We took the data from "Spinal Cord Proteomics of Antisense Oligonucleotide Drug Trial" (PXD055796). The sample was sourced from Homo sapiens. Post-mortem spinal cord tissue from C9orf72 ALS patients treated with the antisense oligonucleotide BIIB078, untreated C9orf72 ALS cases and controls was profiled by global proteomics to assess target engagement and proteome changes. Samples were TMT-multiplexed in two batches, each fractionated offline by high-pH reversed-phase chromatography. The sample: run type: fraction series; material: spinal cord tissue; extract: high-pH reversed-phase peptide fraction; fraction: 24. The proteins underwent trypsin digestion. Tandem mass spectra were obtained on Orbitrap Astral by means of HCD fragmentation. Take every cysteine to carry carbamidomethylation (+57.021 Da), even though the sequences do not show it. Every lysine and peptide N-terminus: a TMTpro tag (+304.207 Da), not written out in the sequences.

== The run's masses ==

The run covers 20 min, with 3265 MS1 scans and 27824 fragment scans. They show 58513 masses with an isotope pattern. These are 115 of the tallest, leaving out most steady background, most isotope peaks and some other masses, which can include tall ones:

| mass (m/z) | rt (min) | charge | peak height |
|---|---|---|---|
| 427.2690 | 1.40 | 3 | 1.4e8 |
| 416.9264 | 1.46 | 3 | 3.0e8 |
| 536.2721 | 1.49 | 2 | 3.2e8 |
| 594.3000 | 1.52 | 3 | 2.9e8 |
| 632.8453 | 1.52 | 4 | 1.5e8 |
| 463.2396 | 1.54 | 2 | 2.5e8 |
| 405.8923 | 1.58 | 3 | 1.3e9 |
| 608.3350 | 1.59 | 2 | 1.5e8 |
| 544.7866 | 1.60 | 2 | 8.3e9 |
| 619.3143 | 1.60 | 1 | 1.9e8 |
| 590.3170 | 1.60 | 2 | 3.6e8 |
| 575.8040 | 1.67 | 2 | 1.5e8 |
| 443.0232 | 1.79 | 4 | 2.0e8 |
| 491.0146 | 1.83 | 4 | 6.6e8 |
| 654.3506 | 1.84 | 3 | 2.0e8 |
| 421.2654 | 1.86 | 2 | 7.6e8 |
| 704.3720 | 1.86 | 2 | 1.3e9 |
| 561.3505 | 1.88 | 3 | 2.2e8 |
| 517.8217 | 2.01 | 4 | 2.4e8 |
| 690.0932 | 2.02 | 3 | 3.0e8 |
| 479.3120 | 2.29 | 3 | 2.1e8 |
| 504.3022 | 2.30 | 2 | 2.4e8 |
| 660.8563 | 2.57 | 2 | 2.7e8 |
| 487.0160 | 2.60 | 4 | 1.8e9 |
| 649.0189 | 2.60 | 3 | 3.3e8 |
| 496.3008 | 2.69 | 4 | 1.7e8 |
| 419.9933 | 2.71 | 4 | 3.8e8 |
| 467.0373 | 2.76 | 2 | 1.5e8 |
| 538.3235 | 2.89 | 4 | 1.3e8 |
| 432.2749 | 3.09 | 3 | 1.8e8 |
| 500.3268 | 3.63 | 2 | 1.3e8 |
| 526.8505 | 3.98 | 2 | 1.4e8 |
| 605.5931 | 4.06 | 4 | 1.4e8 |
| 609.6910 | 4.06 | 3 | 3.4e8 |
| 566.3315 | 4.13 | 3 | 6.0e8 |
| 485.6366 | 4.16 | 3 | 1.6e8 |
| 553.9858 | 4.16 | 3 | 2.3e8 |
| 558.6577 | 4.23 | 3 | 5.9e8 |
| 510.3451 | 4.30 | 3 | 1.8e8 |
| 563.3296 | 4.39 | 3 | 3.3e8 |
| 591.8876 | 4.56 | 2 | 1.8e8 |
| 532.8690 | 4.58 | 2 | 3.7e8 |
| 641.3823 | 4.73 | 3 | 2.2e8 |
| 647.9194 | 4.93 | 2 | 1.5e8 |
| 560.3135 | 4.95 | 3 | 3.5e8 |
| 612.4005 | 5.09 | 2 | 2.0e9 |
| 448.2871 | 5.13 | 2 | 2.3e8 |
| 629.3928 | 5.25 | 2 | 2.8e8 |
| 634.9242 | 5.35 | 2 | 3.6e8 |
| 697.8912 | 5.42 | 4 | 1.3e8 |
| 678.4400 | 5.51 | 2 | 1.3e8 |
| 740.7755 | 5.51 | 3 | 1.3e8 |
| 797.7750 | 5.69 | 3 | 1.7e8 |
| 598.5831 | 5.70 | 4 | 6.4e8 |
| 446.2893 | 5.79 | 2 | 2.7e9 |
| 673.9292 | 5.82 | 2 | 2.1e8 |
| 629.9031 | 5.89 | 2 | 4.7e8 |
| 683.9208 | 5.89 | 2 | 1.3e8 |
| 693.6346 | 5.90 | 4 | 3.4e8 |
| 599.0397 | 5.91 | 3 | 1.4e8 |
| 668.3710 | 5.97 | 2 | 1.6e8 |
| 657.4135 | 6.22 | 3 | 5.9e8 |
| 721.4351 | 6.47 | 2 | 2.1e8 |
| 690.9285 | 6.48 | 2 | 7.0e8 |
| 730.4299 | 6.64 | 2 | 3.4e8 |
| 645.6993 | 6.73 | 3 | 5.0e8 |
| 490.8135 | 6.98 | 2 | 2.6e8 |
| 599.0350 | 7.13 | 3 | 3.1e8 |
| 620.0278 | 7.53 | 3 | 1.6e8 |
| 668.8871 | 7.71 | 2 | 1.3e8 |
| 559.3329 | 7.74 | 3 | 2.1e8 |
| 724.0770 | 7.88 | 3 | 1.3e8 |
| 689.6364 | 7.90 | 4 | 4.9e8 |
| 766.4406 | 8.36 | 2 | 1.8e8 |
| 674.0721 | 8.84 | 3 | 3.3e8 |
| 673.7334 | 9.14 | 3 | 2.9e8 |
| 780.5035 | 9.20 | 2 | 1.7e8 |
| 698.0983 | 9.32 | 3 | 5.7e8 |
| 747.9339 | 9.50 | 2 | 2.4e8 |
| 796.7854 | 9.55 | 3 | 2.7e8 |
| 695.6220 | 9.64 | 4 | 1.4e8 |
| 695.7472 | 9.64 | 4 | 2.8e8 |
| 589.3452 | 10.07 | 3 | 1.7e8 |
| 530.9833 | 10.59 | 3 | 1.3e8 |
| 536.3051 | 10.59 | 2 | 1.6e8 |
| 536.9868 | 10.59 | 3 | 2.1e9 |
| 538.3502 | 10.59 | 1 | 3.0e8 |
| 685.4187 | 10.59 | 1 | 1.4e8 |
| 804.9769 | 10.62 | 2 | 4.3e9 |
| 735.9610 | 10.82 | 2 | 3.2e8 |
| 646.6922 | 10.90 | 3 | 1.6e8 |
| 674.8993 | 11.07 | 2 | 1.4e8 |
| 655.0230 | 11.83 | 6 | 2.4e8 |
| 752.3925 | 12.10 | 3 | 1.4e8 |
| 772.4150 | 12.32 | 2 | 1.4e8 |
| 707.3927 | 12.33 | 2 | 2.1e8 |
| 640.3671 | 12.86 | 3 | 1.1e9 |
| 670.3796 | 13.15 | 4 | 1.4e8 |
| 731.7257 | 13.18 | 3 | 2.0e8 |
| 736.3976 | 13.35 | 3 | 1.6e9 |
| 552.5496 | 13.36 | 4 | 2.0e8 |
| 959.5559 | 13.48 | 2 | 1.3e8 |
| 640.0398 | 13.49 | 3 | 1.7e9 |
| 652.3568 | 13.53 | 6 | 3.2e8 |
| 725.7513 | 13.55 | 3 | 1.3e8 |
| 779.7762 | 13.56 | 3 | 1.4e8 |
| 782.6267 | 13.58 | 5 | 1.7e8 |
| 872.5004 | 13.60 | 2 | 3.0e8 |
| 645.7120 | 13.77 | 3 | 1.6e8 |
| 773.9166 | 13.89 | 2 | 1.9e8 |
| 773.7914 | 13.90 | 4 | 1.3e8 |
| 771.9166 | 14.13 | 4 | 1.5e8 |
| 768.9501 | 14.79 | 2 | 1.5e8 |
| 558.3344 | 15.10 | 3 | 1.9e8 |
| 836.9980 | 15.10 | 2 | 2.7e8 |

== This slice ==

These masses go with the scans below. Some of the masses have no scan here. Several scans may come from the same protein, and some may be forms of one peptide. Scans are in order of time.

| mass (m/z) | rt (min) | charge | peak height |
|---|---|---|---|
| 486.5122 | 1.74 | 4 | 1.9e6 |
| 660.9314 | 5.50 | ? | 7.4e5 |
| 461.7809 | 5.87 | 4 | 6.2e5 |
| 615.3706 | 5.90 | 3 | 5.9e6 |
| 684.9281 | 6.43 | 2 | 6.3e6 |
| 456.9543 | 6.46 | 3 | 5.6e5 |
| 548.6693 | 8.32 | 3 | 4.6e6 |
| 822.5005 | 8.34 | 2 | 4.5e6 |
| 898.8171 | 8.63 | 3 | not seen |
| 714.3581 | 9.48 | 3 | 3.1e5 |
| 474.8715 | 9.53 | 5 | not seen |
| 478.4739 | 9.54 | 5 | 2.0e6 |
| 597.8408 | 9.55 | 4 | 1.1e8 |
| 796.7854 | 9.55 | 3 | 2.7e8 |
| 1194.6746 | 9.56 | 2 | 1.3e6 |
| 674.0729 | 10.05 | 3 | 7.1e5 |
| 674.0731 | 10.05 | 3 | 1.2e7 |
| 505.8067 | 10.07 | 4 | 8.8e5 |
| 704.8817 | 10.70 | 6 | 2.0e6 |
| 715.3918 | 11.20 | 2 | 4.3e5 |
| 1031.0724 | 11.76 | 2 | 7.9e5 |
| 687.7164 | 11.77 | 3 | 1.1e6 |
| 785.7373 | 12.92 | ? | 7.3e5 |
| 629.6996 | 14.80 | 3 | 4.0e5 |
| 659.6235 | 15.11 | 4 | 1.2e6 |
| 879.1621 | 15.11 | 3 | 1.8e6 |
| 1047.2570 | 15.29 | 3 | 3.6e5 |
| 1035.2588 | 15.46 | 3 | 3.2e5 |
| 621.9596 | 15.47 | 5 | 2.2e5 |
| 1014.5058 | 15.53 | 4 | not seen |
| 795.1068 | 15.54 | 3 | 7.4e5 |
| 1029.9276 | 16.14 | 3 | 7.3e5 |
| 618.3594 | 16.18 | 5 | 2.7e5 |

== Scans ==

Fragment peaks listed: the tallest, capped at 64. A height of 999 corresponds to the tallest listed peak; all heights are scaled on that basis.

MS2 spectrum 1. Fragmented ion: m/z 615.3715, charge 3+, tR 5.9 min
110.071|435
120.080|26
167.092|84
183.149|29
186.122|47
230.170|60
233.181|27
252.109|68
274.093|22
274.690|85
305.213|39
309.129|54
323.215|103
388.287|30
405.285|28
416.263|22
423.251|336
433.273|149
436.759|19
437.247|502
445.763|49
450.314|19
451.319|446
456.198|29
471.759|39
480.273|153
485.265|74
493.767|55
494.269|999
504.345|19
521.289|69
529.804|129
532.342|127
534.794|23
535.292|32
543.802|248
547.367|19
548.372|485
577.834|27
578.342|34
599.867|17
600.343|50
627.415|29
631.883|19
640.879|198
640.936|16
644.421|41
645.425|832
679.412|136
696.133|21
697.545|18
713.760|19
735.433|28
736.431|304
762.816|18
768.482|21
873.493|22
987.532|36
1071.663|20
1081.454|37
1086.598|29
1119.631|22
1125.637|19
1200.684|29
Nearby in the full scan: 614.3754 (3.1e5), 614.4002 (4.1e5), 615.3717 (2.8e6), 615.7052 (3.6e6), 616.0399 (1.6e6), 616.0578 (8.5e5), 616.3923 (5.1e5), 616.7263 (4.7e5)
Leading candidate: QVFGHNVIPPK
ID confidence: secure, 99%
Source protein: Plasma membrane calcium-transporting ATPase 4 (ATP2B4, P23634)
Ion assignments:
110.071 imm(H)
120.080 imm(F)
252.109 internal HN
274.690 y2++
305.213 intact tag
309.129 internal GHN
323.215 y3++
433.273 b1
437.247 b5++
451.319 y1
456.198 internal FGHN
485.265 b6-H2O++
494.269 b6++
504.345 a2
532.342 b2
534.794 b7-H2O++
535.292 b7-NH3++
543.802 b7++
548.372 y2
600.343 b8++
627.415 y3-H2O
645.425 y3
679.412 b3
736.431 b4
873.493 b5
987.532 b6
1086.598 b7

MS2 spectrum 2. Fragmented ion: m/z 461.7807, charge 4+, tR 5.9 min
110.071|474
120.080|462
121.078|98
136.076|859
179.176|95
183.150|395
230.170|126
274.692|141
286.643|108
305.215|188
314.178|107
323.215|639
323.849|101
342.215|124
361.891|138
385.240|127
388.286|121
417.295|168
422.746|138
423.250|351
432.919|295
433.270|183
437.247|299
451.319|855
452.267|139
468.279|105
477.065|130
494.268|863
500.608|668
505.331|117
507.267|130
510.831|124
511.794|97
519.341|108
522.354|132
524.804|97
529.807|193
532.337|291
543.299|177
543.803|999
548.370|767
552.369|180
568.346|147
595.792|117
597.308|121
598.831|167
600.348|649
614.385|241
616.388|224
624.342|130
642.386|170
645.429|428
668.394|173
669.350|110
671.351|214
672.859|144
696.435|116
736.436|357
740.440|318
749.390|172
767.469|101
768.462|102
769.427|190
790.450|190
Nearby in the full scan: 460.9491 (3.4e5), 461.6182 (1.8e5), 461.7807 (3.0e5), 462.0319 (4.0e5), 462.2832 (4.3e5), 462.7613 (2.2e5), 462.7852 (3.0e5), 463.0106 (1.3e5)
The same neutral mass as scan 1, in a different charge state and at about the same time. Shared peaks include scan 1's b6++, b7++, b8++, y1, y2, y2++, y3 and y3++.
Leading candidate: QVFGHNVIPPK
ID confidence: secure, 99%
Source protein: Plasma membrane calcium-transporting ATPase 4 (ATP2B4, P23634)
Ion assignments:
110.071 imm(H)
120.080 imm(F)
274.692 y2++
305.215 intact tag
323.215 y3++
433.270 b1
437.247 b5++
451.319 y1
494.268 b6++
532.337 b2
543.803 b7++
548.370 y2
600.348 b8++
645.429 y3
736.436 b4

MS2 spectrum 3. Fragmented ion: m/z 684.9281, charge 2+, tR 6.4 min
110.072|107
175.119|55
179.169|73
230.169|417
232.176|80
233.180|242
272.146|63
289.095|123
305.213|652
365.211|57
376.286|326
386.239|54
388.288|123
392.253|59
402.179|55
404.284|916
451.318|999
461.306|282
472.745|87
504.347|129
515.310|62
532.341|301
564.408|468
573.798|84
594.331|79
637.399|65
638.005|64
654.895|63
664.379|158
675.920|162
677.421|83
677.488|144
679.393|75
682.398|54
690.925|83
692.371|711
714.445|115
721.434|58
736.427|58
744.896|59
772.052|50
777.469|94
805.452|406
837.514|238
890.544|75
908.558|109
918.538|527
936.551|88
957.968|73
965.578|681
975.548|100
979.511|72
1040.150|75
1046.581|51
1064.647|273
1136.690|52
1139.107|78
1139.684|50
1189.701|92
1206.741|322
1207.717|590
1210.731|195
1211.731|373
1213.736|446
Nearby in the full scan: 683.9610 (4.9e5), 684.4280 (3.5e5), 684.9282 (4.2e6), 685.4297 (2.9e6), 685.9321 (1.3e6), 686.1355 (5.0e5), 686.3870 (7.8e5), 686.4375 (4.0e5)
Leading candidate: VGACILK
ID confidence: secure, 99%
Source protein: Prostamide/prostaglandin F synthase (PRXL2B, Q8TBF2)
Ion assignments:
289.095 internal GAC
305.213 intact tag
376.286 a1
402.179 internal GACI
404.284 b1
451.318 y1
461.306 b2
504.347 a3
532.341 b3
564.408 y2
664.379 a4
675.920 prec-H2O++
677.488 y3
692.371 b4
805.452 b5
837.514 y4
890.544 a6
908.558 y5
918.538 b6
965.578 y6

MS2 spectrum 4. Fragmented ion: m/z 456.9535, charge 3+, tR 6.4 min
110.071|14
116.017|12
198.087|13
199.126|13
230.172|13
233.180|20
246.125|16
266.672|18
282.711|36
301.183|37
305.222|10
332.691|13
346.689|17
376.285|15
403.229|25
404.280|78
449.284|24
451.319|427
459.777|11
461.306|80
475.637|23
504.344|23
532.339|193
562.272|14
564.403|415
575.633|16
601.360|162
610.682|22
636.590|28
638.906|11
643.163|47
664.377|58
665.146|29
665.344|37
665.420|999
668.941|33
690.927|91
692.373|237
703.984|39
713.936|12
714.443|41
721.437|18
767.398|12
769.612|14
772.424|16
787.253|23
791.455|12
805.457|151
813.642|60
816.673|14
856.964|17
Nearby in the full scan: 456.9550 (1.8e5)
The same neutral mass as scan 3, at another charge and at about the same time. The peaks in common include scan 3's b1, b2, b3, b4, b5, y1 and y2.
Leading candidate: VGACILK
ID confidence: secure, 99%
Source protein: Prostamide/prostaglandin F synthase (PRXL2B, Q8TBF2)
Ion assignments:
282.711 y2++
376.285 a1
404.280 b1
451.319 y1
461.306 b2
504.344 a3
532.339 b3
564.403 y2
664.377 a4
692.373 b4
805.457 b5

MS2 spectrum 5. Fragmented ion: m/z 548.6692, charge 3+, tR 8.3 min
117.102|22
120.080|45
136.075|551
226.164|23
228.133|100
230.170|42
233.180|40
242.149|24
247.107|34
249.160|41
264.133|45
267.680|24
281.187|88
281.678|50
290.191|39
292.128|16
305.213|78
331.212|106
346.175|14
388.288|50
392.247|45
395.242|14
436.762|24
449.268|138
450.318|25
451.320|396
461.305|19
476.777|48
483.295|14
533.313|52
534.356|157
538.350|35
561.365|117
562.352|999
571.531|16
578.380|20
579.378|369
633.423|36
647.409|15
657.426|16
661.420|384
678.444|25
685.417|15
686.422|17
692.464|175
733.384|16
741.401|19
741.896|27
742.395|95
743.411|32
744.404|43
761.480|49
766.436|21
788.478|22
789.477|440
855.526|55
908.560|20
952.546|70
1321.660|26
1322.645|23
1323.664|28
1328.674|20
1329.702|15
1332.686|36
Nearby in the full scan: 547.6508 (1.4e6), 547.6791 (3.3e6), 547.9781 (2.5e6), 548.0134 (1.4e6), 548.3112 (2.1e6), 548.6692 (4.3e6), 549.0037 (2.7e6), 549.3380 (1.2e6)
Leading candidate: SGIVQYLQK
ID confidence: secure, 99%
Source protein: Endoplasmic reticulum aminopeptidase 1 (ERAP1, Q9NZ08)
Ion assignments:
136.075 imm(Y)
226.164 y1++
228.133 internal VQ
242.149 internal LQ
264.133 internal QY-CO
281.678 y2-NH3++
290.191 y2++
292.128 internal QY
305.213 intact tag
392.247 b1
449.268 b2
451.320 y1
533.313 y6-NH3++
534.356 a3
561.365 y2-H2O
562.352 b3
579.378 y2
633.423 a4
661.420 b4
692.464 y3
761.480 a5
789.477 b5
855.526 y4
952.546 b6

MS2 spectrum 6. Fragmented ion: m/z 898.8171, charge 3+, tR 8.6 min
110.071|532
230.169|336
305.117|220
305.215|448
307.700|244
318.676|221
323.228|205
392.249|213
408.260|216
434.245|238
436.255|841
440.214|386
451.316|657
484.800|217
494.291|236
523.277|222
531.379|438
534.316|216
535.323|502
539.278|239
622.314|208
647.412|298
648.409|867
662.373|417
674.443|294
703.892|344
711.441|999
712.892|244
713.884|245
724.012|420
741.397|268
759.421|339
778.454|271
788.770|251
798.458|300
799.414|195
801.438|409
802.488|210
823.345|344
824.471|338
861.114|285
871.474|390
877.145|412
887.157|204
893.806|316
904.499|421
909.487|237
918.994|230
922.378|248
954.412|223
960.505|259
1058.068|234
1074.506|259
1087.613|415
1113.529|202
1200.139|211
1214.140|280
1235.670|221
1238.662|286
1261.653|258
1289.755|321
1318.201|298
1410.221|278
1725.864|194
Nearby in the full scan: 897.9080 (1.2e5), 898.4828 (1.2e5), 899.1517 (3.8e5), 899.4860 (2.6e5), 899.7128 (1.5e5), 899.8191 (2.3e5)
Leading candidate: MVIPGGIDVHTHFQM[+15.9949]PYK
ID confidence: secure, 99%
Source protein: Dihydropyrimidinase-related protein 3 (DPYSL3, Q14195)
Ion assignments:
110.071 imm(H)
305.215 intact tag
307.700 y2++
408.260 a1
436.255 b1
440.214 internal PGGID
451.316 y1
535.323 b2
539.278 internal PGGIDV
648.409 b3
662.373 b10++
703.892 b11-H2O++
711.441 y3
712.892 b11++
802.488 b5
909.487 y12-H2O++
918.994 b14++
1087.613 b8

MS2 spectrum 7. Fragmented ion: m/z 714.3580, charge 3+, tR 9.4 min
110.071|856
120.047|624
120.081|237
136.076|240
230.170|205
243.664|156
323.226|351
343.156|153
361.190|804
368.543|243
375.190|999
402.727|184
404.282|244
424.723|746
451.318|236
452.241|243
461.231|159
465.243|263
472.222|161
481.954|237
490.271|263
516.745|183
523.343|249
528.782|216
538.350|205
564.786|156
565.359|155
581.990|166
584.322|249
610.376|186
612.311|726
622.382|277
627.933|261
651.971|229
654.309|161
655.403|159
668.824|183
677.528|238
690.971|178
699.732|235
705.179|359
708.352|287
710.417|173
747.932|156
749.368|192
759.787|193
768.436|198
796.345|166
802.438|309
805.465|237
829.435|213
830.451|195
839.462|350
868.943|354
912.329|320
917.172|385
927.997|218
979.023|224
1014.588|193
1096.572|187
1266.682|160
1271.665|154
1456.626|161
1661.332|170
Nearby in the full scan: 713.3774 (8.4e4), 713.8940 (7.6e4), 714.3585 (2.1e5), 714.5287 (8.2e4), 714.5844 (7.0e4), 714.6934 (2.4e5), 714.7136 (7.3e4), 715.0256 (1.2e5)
Leading candidate: CFHVFCFECVK
ID confidence: secure, 99%
Source protein: E3 ubiquitin-protein ligase BRE1A (RNF20, Q5VTR2)
Ion assignments:
110.071 imm(H)
120.081 imm(F)
375.190 b3++
424.723 b4++
451.318 y1
465.243 b1
584.322 a2
612.311 b2
708.352 prec-H2O+++
710.417 y3
749.368 b3
796.345 b9++
839.462 y4

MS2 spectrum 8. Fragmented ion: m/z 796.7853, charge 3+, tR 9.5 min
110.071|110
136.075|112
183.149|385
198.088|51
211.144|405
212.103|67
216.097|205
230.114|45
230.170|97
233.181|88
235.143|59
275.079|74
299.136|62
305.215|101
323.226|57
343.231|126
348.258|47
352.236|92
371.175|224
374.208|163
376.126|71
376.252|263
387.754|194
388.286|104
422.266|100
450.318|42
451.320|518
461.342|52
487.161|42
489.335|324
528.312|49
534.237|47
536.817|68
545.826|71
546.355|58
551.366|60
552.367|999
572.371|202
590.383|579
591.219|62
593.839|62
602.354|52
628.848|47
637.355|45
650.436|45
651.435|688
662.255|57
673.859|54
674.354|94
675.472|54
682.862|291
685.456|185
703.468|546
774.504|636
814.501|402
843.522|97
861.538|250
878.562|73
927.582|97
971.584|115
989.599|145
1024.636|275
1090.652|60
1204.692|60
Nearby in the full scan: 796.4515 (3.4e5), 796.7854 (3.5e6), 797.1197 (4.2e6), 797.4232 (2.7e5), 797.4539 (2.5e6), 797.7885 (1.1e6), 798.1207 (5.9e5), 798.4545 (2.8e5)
Leading candidate: AITIASQTNCPLYVTK
ID confidence: secure, 99%
Source protein: Dihydropyrimidinase-related protein 3 (DPYSL3, Q14195)
Ion assignments:
136.075 imm(Y)
183.149 internal PL-CO
198.088 internal SQ-H2O
211.144 internal PL
212.103 internal QT-H2O
216.097 internal SQ
230.114 internal QT
275.079 internal NC
305.215 intact tag
348.258 a1
371.175 internal CPL
374.208 internal PLY
376.126 internal TNC
376.252 b1
451.320 y1
461.342 a2
489.335 b2
534.237 internal CPLY
552.367 y2
572.371 b3-H2O
590.383 b3
651.435 y3
675.472 a4
685.456 b4-H2O
703.468 b4
774.504 b5
814.501 y4
843.522 b6-H2O
861.538 b6
927.582 y5
971.584 b7-H2O
989.599 b7
1024.636 y6
1090.652 b8
1204.692 b9

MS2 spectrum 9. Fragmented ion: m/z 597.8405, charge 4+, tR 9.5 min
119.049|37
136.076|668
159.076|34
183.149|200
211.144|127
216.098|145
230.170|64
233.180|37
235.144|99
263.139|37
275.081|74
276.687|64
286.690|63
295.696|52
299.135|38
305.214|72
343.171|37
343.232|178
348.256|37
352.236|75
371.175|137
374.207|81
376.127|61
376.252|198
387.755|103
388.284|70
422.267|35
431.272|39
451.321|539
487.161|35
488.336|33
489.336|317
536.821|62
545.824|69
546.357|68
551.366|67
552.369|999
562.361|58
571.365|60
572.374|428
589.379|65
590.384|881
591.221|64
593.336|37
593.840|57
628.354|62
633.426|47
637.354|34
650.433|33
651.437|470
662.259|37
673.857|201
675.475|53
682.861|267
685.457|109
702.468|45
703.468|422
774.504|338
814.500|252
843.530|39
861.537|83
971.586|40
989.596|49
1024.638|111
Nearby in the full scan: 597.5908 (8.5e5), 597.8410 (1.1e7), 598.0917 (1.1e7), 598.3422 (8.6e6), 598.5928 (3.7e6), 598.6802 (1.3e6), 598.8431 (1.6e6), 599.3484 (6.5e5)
The same neutral mass as scan 8, at another charge and at about the same time. The peaks in common include that scan's b5, b6, b7, y1, y2, y3, y4 and y6.
Leading candidate: AITIASQTNCPLYVTK
ID confidence: secure, 99%
Source protein: Dihydropyrimidinase-related protein 3 (DPYSL3, Q14195)
Ion assignments:
136.076 imm(Y)
159.076 internal AS
183.149 internal PL-CO
211.144 internal PL
216.098 internal SQ
235.144 internal YV-CO
263.139 internal YV
275.081 internal NC
276.687 y2++
305.214 intact tag
348.256 a1
371.175 internal CPL
374.207 internal PLY
376.127 internal TNC
376.252 b1
451.321 y1
489.336 b2
552.369 y2
572.374 b3-H2O
590.384 b3
593.336 prec-H2O++++
633.426 y3-H2O
651.437 y3
675.475 a4
685.457 b4-H2O
703.468 b4
774.504 b5
814.500 y4
843.530 b6-H2O
861.537 b6
971.586 b7-H2O
989.596 b7
1024.638 y6

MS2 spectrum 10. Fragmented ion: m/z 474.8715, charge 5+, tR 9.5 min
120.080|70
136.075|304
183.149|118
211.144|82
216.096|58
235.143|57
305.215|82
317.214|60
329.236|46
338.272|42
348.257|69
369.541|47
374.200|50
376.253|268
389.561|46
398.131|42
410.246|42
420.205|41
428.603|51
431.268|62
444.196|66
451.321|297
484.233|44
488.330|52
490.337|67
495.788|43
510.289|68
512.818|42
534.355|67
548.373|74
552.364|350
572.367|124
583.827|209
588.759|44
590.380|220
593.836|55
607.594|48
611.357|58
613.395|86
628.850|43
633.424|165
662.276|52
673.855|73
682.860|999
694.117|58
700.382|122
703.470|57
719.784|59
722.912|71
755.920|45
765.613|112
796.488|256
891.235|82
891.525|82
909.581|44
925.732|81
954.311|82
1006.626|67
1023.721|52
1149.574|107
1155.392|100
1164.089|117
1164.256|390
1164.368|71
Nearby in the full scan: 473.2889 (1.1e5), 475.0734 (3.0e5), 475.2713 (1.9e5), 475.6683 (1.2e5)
Leading candidate: unidentified

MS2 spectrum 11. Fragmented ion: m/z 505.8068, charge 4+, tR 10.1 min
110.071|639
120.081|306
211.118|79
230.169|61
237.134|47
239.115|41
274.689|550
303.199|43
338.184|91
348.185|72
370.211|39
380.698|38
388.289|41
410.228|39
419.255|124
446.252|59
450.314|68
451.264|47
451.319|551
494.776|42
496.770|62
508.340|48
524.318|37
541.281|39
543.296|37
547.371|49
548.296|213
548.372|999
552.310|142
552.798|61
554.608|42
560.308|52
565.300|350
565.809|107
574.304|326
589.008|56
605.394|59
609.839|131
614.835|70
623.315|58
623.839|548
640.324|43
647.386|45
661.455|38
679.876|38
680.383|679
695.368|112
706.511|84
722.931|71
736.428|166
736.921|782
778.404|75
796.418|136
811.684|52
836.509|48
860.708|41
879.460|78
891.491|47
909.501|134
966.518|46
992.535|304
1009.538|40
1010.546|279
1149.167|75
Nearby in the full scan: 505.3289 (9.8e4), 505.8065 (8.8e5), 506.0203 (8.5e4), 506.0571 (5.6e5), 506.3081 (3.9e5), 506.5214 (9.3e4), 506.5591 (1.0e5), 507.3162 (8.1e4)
Leading candidate: NEFTITHVLIPK
ID confidence: secure, 99%
Source protein: STAM-binding protein (STAMBP, O95630)
Ion assignments:
110.071 imm(H)
120.081 imm(F)
211.118 internal TH-CO
237.134 internal HV
239.115 internal TH
274.689 y2++
338.184 internal THV
419.255 b1
451.264 internal ITHV
451.319 y1
548.296 b2
548.372 y2
565.300 b7-H2O++
574.304 b7++
614.835 b8-H2O++
623.839 b8++
661.455 y3
680.383 b9++
695.368 b3
736.921 b10++
778.404 b4-H2O
796.418 b4
891.491 b5-H2O
909.501 b5
992.535 b6-H2O
1010.546 b6

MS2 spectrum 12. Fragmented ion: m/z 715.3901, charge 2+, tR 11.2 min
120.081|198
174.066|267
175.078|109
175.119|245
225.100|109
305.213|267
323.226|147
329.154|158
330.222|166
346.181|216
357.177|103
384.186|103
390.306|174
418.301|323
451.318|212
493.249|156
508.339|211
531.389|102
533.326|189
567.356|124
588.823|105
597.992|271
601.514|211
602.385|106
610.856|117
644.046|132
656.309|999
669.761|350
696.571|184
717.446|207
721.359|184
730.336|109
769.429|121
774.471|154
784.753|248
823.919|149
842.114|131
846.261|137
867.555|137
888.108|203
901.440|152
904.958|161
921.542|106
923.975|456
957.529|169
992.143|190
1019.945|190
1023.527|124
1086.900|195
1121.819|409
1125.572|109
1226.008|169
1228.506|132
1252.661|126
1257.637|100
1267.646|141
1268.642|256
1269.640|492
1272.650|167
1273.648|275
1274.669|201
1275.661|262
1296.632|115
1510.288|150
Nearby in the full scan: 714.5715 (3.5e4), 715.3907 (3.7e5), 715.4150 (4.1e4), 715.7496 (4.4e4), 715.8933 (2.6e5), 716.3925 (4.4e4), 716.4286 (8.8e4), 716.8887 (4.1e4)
Leading candidate: LLQDYFNGR
ID confidence: secure, 99%
Source protein: Heat shock 70 kDa protein 1-like (HSPA1L, P34931)
Ion assignments:
120.081 imm(F)
175.119 y1
305.213 intact tag
329.154 y3-NH3
346.181 y3
357.177 internal LQD
390.306 a1
418.301 b1
493.249 y4
531.389 b2
656.309 y5
774.471 b4

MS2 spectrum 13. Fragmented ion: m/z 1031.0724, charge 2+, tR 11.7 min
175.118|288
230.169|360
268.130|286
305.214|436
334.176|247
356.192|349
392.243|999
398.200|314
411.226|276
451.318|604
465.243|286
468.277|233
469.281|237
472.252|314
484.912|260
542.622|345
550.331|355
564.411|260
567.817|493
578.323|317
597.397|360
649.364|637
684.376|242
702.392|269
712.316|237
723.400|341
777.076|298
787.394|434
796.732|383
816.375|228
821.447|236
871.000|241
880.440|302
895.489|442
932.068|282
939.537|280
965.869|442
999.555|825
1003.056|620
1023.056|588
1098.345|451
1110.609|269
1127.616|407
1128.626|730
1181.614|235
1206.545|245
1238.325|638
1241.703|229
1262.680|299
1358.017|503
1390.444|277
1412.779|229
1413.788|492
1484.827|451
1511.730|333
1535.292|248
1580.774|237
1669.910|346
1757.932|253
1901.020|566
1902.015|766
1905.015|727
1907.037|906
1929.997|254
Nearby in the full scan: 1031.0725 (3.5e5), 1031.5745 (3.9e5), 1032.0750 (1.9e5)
Leading candidate: SWATAIQAQVNTLTPR
ID confidence: probable, 90%
Source protein: Alpha-1-syntrophin (SNTA1, Q13424)
Ion assignments:
175.118 y1
305.214 intact tag
356.192 y3-NH3
392.243 b1
469.281 y4-NH3
550.331 a2
578.323 b2
649.364 b3
684.376 y6-NH3
821.447 b5
999.555 y9
1127.616 y10
1412.779 y13
1669.910 y15

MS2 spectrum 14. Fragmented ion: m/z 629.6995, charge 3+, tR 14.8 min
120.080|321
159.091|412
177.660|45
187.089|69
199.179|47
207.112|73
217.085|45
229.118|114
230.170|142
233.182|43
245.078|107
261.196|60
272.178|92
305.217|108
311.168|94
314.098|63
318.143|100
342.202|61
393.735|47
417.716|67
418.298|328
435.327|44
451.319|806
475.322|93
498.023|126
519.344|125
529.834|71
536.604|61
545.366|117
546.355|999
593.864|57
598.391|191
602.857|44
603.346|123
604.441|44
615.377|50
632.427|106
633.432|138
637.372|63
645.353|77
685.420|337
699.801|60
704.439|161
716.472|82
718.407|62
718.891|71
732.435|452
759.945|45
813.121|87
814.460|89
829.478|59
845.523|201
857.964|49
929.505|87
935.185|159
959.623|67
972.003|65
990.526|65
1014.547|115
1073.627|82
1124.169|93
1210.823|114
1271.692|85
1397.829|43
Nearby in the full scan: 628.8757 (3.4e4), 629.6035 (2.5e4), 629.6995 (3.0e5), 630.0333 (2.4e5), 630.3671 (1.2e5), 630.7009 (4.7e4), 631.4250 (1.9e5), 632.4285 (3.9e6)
Leading candidate: LQWLLDESFK
ID confidence: secure, 99%
Source protein: Endoplasmic reticulum aminopeptidase 1 (ERAP1, Q9NZ08)
Ion assignments:
120.080 imm(F)
159.091 imm(W)
229.118 internal LD
245.078 internal DE
342.202 internal LLD
418.298 b1
451.319 y1
546.355 b2
598.391 y2
685.420 y3
704.439 a3
732.435 b3
814.460 y4
845.523 b4
1073.627 b6
1271.692 b8-H2O

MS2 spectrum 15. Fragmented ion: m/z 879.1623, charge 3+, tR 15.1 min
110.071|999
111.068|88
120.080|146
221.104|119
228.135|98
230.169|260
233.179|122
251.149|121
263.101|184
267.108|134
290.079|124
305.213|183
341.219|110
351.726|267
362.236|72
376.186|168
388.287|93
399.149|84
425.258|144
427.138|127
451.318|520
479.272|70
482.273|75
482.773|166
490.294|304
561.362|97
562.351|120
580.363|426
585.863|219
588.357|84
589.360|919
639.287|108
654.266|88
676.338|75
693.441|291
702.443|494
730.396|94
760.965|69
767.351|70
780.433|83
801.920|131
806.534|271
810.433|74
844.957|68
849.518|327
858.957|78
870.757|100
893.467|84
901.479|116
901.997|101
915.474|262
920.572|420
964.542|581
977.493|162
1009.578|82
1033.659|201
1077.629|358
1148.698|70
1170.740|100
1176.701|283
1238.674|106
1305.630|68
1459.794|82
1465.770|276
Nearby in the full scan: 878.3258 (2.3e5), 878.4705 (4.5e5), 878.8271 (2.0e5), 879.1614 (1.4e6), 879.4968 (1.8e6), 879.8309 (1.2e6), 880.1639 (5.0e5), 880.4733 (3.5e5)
Leading candidate: GQVLFDLVCEHLNLLEK
ID confidence: secure, 99%
Source protein: Band 4.1-like protein 1 (EPB41L1, Q9H4G0)
Ion assignments:
110.071 imm(H)
120.080 imm(F)
228.135 internal QV
251.149 internal HL
263.101 internal FD
267.108 internal EH
290.079 internal CE
305.213 intact tag
341.219 internal QVL
362.236 b1
376.186 internal LFD
427.138 internal CEH
451.318 y1
490.294 b2
561.362 a3
562.351 y2-H2O
580.363 y2
585.863 y7++
589.360 b3
693.441 y3
702.443 b4
730.396 y9++
801.920 b11++
806.534 y4
849.518 b5
915.474 b13++
920.572 y5
964.542 b6
1033.659 y6
1077.629 b7
1148.698 a8
1176.701 b8
1459.794 y9
1465.770 b10

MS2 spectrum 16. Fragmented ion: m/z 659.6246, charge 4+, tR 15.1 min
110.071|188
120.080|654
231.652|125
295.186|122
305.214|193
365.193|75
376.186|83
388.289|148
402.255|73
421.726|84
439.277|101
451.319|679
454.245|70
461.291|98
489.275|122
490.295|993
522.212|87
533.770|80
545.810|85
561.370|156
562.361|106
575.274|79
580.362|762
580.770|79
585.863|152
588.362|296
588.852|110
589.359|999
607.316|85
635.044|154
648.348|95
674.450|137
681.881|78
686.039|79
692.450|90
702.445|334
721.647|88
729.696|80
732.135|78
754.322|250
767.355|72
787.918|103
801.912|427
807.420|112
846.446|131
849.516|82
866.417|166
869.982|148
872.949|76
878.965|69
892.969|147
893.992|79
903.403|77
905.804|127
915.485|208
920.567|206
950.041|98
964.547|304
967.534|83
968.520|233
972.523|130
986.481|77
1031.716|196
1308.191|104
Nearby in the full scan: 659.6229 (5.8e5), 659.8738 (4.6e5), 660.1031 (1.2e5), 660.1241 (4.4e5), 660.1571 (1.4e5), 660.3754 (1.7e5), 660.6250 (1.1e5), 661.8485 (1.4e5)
The same neutral mass as scan 15, at another charge and at about the same time. Recurring here: that scan's b5, b6, b11++, b13++, y1, y2, y5 and y7++.
Leading candidate: GQVLFDLVCEHLNLLEK
ID confidence: secure, 99%
Source protein: Band 4.1-like protein 1 (EPB41L1, Q9H4G0)
Ion assignments:
110.071 imm(H)
120.080 imm(F)
305.214 intact tag
365.193 internal HLN
376.186 internal LFD
451.319 y1
490.295 b2
561.370 a3
562.361 y2-H2O
580.362 y2
585.863 y7++
589.359 b3
674.450 a4
702.445 b4
801.912 b11++
849.516 b5
893.992 y12++
915.485 b13++
920.567 y5
964.547 b6
967.534 y13++

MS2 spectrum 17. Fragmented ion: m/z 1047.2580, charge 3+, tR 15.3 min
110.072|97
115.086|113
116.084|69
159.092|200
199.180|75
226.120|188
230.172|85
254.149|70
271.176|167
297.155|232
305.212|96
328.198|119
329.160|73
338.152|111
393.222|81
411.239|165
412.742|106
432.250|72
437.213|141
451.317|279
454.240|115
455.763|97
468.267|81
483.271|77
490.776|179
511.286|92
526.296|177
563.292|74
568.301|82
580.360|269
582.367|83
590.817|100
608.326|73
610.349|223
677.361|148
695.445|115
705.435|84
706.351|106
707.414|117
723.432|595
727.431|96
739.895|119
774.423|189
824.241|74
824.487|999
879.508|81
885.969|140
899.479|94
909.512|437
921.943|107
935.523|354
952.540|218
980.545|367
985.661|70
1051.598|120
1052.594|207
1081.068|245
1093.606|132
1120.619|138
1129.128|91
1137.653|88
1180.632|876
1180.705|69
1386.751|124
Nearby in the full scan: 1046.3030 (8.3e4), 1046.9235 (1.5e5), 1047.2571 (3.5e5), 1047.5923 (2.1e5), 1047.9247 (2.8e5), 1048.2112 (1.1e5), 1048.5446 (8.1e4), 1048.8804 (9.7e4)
Leading candidate: GFTLWAAEPGAARAVLLRQ[+0.9840]PFEK picked at isotope +2
ID confidence: uncertain, 50%
Could also be: GFTLWAAEPGAARAVLLRQPFEK picked at isotope +3 - uncertain, 40%
The extra dalton could be deamidation or an isotope peak.
Source protein: Alpha-1-syntrophin (SNTA1, Q13424)
Ion assignments, taking the likeliest candidate:
159.092 imm(W)
226.120 internal PGA
297.155 internal PGAA
305.212 intact tag
329.160 internal WAA
412.742 y4++
451.317 y1
468.267 y5-H2O++
580.360 y2
582.367 a3
610.349 b3
705.435 b4-H2O
723.432 b4
727.431 y3
824.487 y4
909.512 b5
935.523 y5-H2O
980.545 b6
1051.598 b7
1052.594 b7 iso1
1180.632 b8

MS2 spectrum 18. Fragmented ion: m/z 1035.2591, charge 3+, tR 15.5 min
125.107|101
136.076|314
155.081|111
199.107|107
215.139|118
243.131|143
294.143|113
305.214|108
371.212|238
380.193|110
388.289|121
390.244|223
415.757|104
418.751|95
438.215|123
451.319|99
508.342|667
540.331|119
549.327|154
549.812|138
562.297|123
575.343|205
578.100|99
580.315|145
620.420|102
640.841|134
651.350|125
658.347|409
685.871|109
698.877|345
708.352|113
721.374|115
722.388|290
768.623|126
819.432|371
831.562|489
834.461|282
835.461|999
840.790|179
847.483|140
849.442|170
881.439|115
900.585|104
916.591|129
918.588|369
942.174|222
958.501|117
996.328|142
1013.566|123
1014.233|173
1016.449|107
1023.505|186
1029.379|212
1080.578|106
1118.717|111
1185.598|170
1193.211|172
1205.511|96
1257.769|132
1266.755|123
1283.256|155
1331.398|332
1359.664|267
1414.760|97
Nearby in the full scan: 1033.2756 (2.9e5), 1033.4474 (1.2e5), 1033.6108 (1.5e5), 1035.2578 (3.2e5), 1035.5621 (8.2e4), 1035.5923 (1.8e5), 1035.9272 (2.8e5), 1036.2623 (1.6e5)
Leading candidate: GAAAM[+15.9949]IPGPQ[+0.9840]TVATEIRSLSPIIGK
ID confidence: uncertain, 45%
Could also be: GAAAM[+15.9949]IPGPQTVATEIRSLSPIIGK picked at isotope +1 - uncertain, 45%
The extra dalton could be deamidation or an isotope peak.
Source protein: Band 4.1-like protein 1 (EPB41L1, Q9H4G0)
Ion assignments, taking the likeliest candidate:
305.214 intact tag
451.319 y1
508.342 y2
575.343 b4
722.388 b5
831.562 y5
835.461 b6
900.585 y6-H2O
918.588 y6
1118.717 y8
1257.769 y9-NH3

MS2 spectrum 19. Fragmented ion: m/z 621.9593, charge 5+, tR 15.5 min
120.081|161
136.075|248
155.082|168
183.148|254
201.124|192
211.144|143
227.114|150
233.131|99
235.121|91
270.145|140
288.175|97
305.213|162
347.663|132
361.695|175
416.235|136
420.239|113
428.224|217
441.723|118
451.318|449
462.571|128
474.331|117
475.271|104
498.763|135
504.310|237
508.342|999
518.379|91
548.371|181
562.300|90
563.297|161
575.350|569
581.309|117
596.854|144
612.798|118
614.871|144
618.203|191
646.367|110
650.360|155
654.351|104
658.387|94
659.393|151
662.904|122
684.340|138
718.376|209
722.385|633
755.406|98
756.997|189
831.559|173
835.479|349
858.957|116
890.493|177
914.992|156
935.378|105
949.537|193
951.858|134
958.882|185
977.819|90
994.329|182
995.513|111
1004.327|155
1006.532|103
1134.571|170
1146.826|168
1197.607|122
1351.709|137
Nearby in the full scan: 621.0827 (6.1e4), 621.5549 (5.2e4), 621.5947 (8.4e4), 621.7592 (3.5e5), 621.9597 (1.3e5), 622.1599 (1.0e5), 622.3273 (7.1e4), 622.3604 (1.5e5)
Leading candidate: GAAAM[+15.9949]IPGPQ[+0.9840]TVATEIRSLSPIIGK picked at isotope +2
ID confidence: probable, 85%
Source protein: Band 4.1-like protein 1 (EPB41L1, Q9H4G0)
Ion assignments:
305.213 intact tag
451.318 y1
504.310 b3
508.342 y2
575.350 b4
658.387 b5-CH4SO
659.393 b5-CH4SO iso1
722.385 b5
831.559 y5
835.479 b6
1197.607 b10-H2O

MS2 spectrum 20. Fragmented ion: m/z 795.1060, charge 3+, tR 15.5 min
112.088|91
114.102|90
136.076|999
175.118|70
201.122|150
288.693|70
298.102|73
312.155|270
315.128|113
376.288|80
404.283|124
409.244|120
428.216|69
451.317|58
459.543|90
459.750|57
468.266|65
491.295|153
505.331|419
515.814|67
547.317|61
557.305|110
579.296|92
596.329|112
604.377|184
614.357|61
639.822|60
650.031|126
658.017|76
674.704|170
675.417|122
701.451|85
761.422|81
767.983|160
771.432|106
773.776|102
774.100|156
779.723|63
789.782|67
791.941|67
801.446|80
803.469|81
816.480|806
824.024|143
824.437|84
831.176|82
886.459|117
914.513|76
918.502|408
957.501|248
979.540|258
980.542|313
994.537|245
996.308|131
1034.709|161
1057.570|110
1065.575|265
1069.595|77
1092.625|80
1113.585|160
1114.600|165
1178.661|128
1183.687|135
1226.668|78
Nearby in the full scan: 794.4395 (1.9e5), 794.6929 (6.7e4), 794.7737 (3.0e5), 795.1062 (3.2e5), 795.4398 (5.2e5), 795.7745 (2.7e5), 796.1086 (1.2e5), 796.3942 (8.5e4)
Leading candidate: WIAQDLSSLAGLLDQHGVR
ID confidence: secure, 99%
Source protein: Prostamide/prostaglandin F synthase (PRXL2B, Q8TBF2)
Ion assignments:
112.088 imm(R-NH3)
175.118 y1
315.128 internal AQD
428.216 internal IAQD
468.266 y4
491.295 b1
579.296 y5-NH3
596.329 y5
604.377 b2
675.417 b3
803.469 b4
824.437 y7
918.502 b5
994.537 y9
1065.575 y10
1178.661 y11

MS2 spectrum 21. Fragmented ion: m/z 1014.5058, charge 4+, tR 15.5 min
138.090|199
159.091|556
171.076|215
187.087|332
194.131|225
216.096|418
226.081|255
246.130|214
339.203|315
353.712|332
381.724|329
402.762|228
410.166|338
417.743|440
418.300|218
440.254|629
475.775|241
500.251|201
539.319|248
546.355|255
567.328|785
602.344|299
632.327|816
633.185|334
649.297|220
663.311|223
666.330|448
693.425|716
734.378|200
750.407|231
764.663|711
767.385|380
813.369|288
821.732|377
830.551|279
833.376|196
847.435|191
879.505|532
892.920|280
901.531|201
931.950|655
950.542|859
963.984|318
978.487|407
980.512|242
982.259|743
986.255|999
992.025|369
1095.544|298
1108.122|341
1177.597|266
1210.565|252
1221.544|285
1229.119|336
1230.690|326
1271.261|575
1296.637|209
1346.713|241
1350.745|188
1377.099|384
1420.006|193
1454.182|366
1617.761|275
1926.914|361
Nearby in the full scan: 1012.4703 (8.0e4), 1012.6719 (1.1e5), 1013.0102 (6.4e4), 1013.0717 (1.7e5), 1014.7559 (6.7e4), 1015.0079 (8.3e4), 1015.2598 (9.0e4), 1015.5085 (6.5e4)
Leading candidate: LQFWAVTAENEPSAGLLSGYPFQCLGFTPEHQR
ID confidence: probable, 90%
Source protein: Lysosomal acid glucosylceramidase (GBA1, P04062)
Ion assignments:
159.091 imm(W)
418.300 b1
546.355 b2
649.297 y5-NH3
666.330 y5
693.425 b3
767.385 y6
879.505 b4
950.542 b5
1095.544 y19-NH3++
1350.745 b9

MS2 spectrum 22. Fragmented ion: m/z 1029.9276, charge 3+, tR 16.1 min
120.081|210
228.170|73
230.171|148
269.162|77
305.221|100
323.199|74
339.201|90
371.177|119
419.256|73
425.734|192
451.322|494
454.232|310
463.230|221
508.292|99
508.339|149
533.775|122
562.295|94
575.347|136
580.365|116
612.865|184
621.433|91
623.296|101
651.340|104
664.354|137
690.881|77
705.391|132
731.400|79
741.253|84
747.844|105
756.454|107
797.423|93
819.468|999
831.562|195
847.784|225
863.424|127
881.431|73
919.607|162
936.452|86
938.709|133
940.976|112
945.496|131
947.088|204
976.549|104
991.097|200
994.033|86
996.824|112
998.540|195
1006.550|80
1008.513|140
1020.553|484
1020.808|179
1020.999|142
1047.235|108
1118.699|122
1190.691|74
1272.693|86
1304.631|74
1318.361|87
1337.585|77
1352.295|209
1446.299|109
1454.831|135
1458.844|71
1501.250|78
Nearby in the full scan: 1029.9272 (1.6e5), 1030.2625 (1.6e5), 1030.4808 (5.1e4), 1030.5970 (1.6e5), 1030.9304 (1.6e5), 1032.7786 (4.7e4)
Leading candidate: GAAAMIPGPQ[+0.9840]TVATEIRSLSPIIGK
ID confidence: favoured, 75%
Could also be: GAAAMIPGPQTVATEIRSLSPIIGK picked at isotope +1 - outside chance, 5%
The extra dalton could be deamidation or an isotope peak.
Source protein: Band 4.1-like protein 1 (EPB41L1, Q9H4G0), if the peptide is right
Ion assignments, taking the likeliest candidate:
451.322 y1
508.339 y2
575.347 b4
621.433 y3
819.468 b6
831.562 y5
976.549 b17-H2O++
1020.553 b18-NH3++
1118.699 y8

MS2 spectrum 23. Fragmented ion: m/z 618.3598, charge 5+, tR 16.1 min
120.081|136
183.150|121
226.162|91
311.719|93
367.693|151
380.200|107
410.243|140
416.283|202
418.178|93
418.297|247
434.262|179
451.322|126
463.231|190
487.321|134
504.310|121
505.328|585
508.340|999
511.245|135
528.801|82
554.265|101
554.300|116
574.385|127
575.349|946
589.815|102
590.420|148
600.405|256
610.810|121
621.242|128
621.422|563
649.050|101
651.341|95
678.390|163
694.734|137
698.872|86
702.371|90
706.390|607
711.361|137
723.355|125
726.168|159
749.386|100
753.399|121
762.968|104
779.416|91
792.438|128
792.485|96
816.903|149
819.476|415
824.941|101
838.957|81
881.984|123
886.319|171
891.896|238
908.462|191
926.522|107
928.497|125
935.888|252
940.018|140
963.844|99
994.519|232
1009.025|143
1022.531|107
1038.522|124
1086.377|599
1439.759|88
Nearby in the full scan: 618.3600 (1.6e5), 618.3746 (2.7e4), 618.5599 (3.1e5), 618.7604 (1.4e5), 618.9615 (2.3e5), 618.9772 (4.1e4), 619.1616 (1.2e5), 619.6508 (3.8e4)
Leading candidate: GAAAMIPGPQ[+0.9840]TVATEIRSLSPIIGK
ID confidence: favoured, 80%
Could also be: GAAAMIPGPQTVATEIRSLSPIIGK picked at isotope +1 - outside chance, 10%
The extra dalton could be deamidation or an isotope peak.
Source protein: Band 4.1-like protein 1 (EPB41L1, Q9H4G0)
Ion assignments, taking the likeliest candidate:
226.162 y1++
416.283 y5++
451.322 y1
504.310 b3
508.340 y2
575.349 b4
621.422 y3
678.390 a5
706.390 b5
819.476 b6

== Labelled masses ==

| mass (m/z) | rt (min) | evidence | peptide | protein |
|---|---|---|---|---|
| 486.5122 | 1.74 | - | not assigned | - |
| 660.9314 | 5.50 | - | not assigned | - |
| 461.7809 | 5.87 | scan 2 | QVFGHNVIPPK | ATP2B4 |
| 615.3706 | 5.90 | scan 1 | QVFGHNVIPPK | ATP2B4 |
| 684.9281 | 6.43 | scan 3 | VGACILK | PRXL2B |
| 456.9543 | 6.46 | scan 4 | VGACILK | PRXL2B |
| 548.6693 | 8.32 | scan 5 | SGIVQYLQK | ERAP1 |
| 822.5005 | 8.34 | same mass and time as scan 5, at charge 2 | SGIVQYLQK | ERAP1 |
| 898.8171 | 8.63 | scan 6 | MVIPGGIDVHTHFQM[+15.9949]PYK | DPYSL3 |
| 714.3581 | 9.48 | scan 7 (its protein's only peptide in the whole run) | CFHVFCFECVK | RNF20 (rests on one peptide) |
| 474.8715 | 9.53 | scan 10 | not assigned | - |
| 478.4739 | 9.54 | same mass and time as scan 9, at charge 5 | AITIASQTNCPLYVTK | DPYSL3 |
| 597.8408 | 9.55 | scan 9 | AITIASQTNCPLYVTK | DPYSL3 |
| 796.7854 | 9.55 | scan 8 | AITIASQTNCPLYVTK | DPYSL3 |
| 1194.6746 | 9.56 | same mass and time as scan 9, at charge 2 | AITIASQTNCPLYVTK | DPYSL3 |
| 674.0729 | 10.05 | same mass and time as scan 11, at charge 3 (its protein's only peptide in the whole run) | NEFTITHVLIPK | STAMBP (rests on one peptide) |
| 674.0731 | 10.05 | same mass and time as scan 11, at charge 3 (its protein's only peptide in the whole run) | NEFTITHVLIPK | STAMBP (rests on one peptide) |
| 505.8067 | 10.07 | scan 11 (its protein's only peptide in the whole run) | NEFTITHVLIPK | STAMBP (rests on one peptide) |
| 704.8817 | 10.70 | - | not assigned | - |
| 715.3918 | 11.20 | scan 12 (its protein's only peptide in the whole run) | LLQDYFNGR | HSPA1L (rests on one peptide) |
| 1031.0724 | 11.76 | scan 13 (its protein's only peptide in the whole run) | SWATAIQAQVNTLTPR | SNTA1 (rests on one peptide) |
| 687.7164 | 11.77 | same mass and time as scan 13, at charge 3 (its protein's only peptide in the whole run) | SWATAIQAQVNTLTPR | SNTA1 (rests on one peptide) |
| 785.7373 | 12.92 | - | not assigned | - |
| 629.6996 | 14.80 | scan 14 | LQWLLDESFK | ERAP1 |
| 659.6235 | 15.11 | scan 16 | GQVLFDLVCEHLNLLEK | EPB41L1 |
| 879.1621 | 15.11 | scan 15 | GQVLFDLVCEHLNLLEK | EPB41L1 |
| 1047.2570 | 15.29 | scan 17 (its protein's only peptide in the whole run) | GFTLWAAEPGAARAVLLRQ[+0.9840]PFEK picked at isotope +2 (uncertain) | SNTA1 (rests on one peptide) |
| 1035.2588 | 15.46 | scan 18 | GAAAM[+15.9949]IPGPQ[+0.9840]TVATEIRSLSPIIGK (uncertain) | EPB41L1 |
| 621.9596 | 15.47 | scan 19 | GAAAM[+15.9949]IPGPQ[+0.9840]TVATEIRSLSPIIGK picked at isotope +2 | EPB41L1 |
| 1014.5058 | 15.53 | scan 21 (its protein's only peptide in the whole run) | LQFWAVTAENEPSAGLLSGYPFQCLGFTPEHQR | GBA1 (rests on one peptide) |
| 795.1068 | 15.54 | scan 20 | WIAQDLSSLAGLLDQHGVR | PRXL2B |
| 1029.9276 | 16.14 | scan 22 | GAAAMIPGPQ[+0.9840]TVATEIRSLSPIIGK (uncertain) | EPB41L1, if the peptide is right |
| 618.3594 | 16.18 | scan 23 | GAAAMIPGPQ[+0.9840]TVATEIRSLSPIIGK (uncertain) | EPB41L1 |

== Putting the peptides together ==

- Scans 3, 4 and 20: 2 peptides of Prostamide/prostaglandin F synthase (PRXL2B, Q8TBF2). These scans cover residues 9-15 and 49-67 of its 198 residues.
- Scans 5 and 14: 2 peptides of Endoplasmic reticulum aminopeptidase 1 (ERAP1, Q9NZ08). These scans cover residues 459-467 and 814-823 of its 941 residues.
- Scans 6, 8 and 9: 2 peptides of Dihydropyrimidinase-related protein 3 (DPYSL3, Q14195). These scans cover residues 64-81 and 239-254 of its 570 residues.
- Scans 13 and 17: 2 peptides of Alpha-1-syntrophin (SNTA1, Q13424). These scans cover residues 259-274 and 430-452 of its 505 residues.
- Scans 15, 16, 18, 19 and 23: 2 peptides of Band 4.1-like protein 1 (EPB41L1, Q9H4G0). These scans cover residues 119-135 and 765-789 of its 881 residues. Scan 22 may belong here too.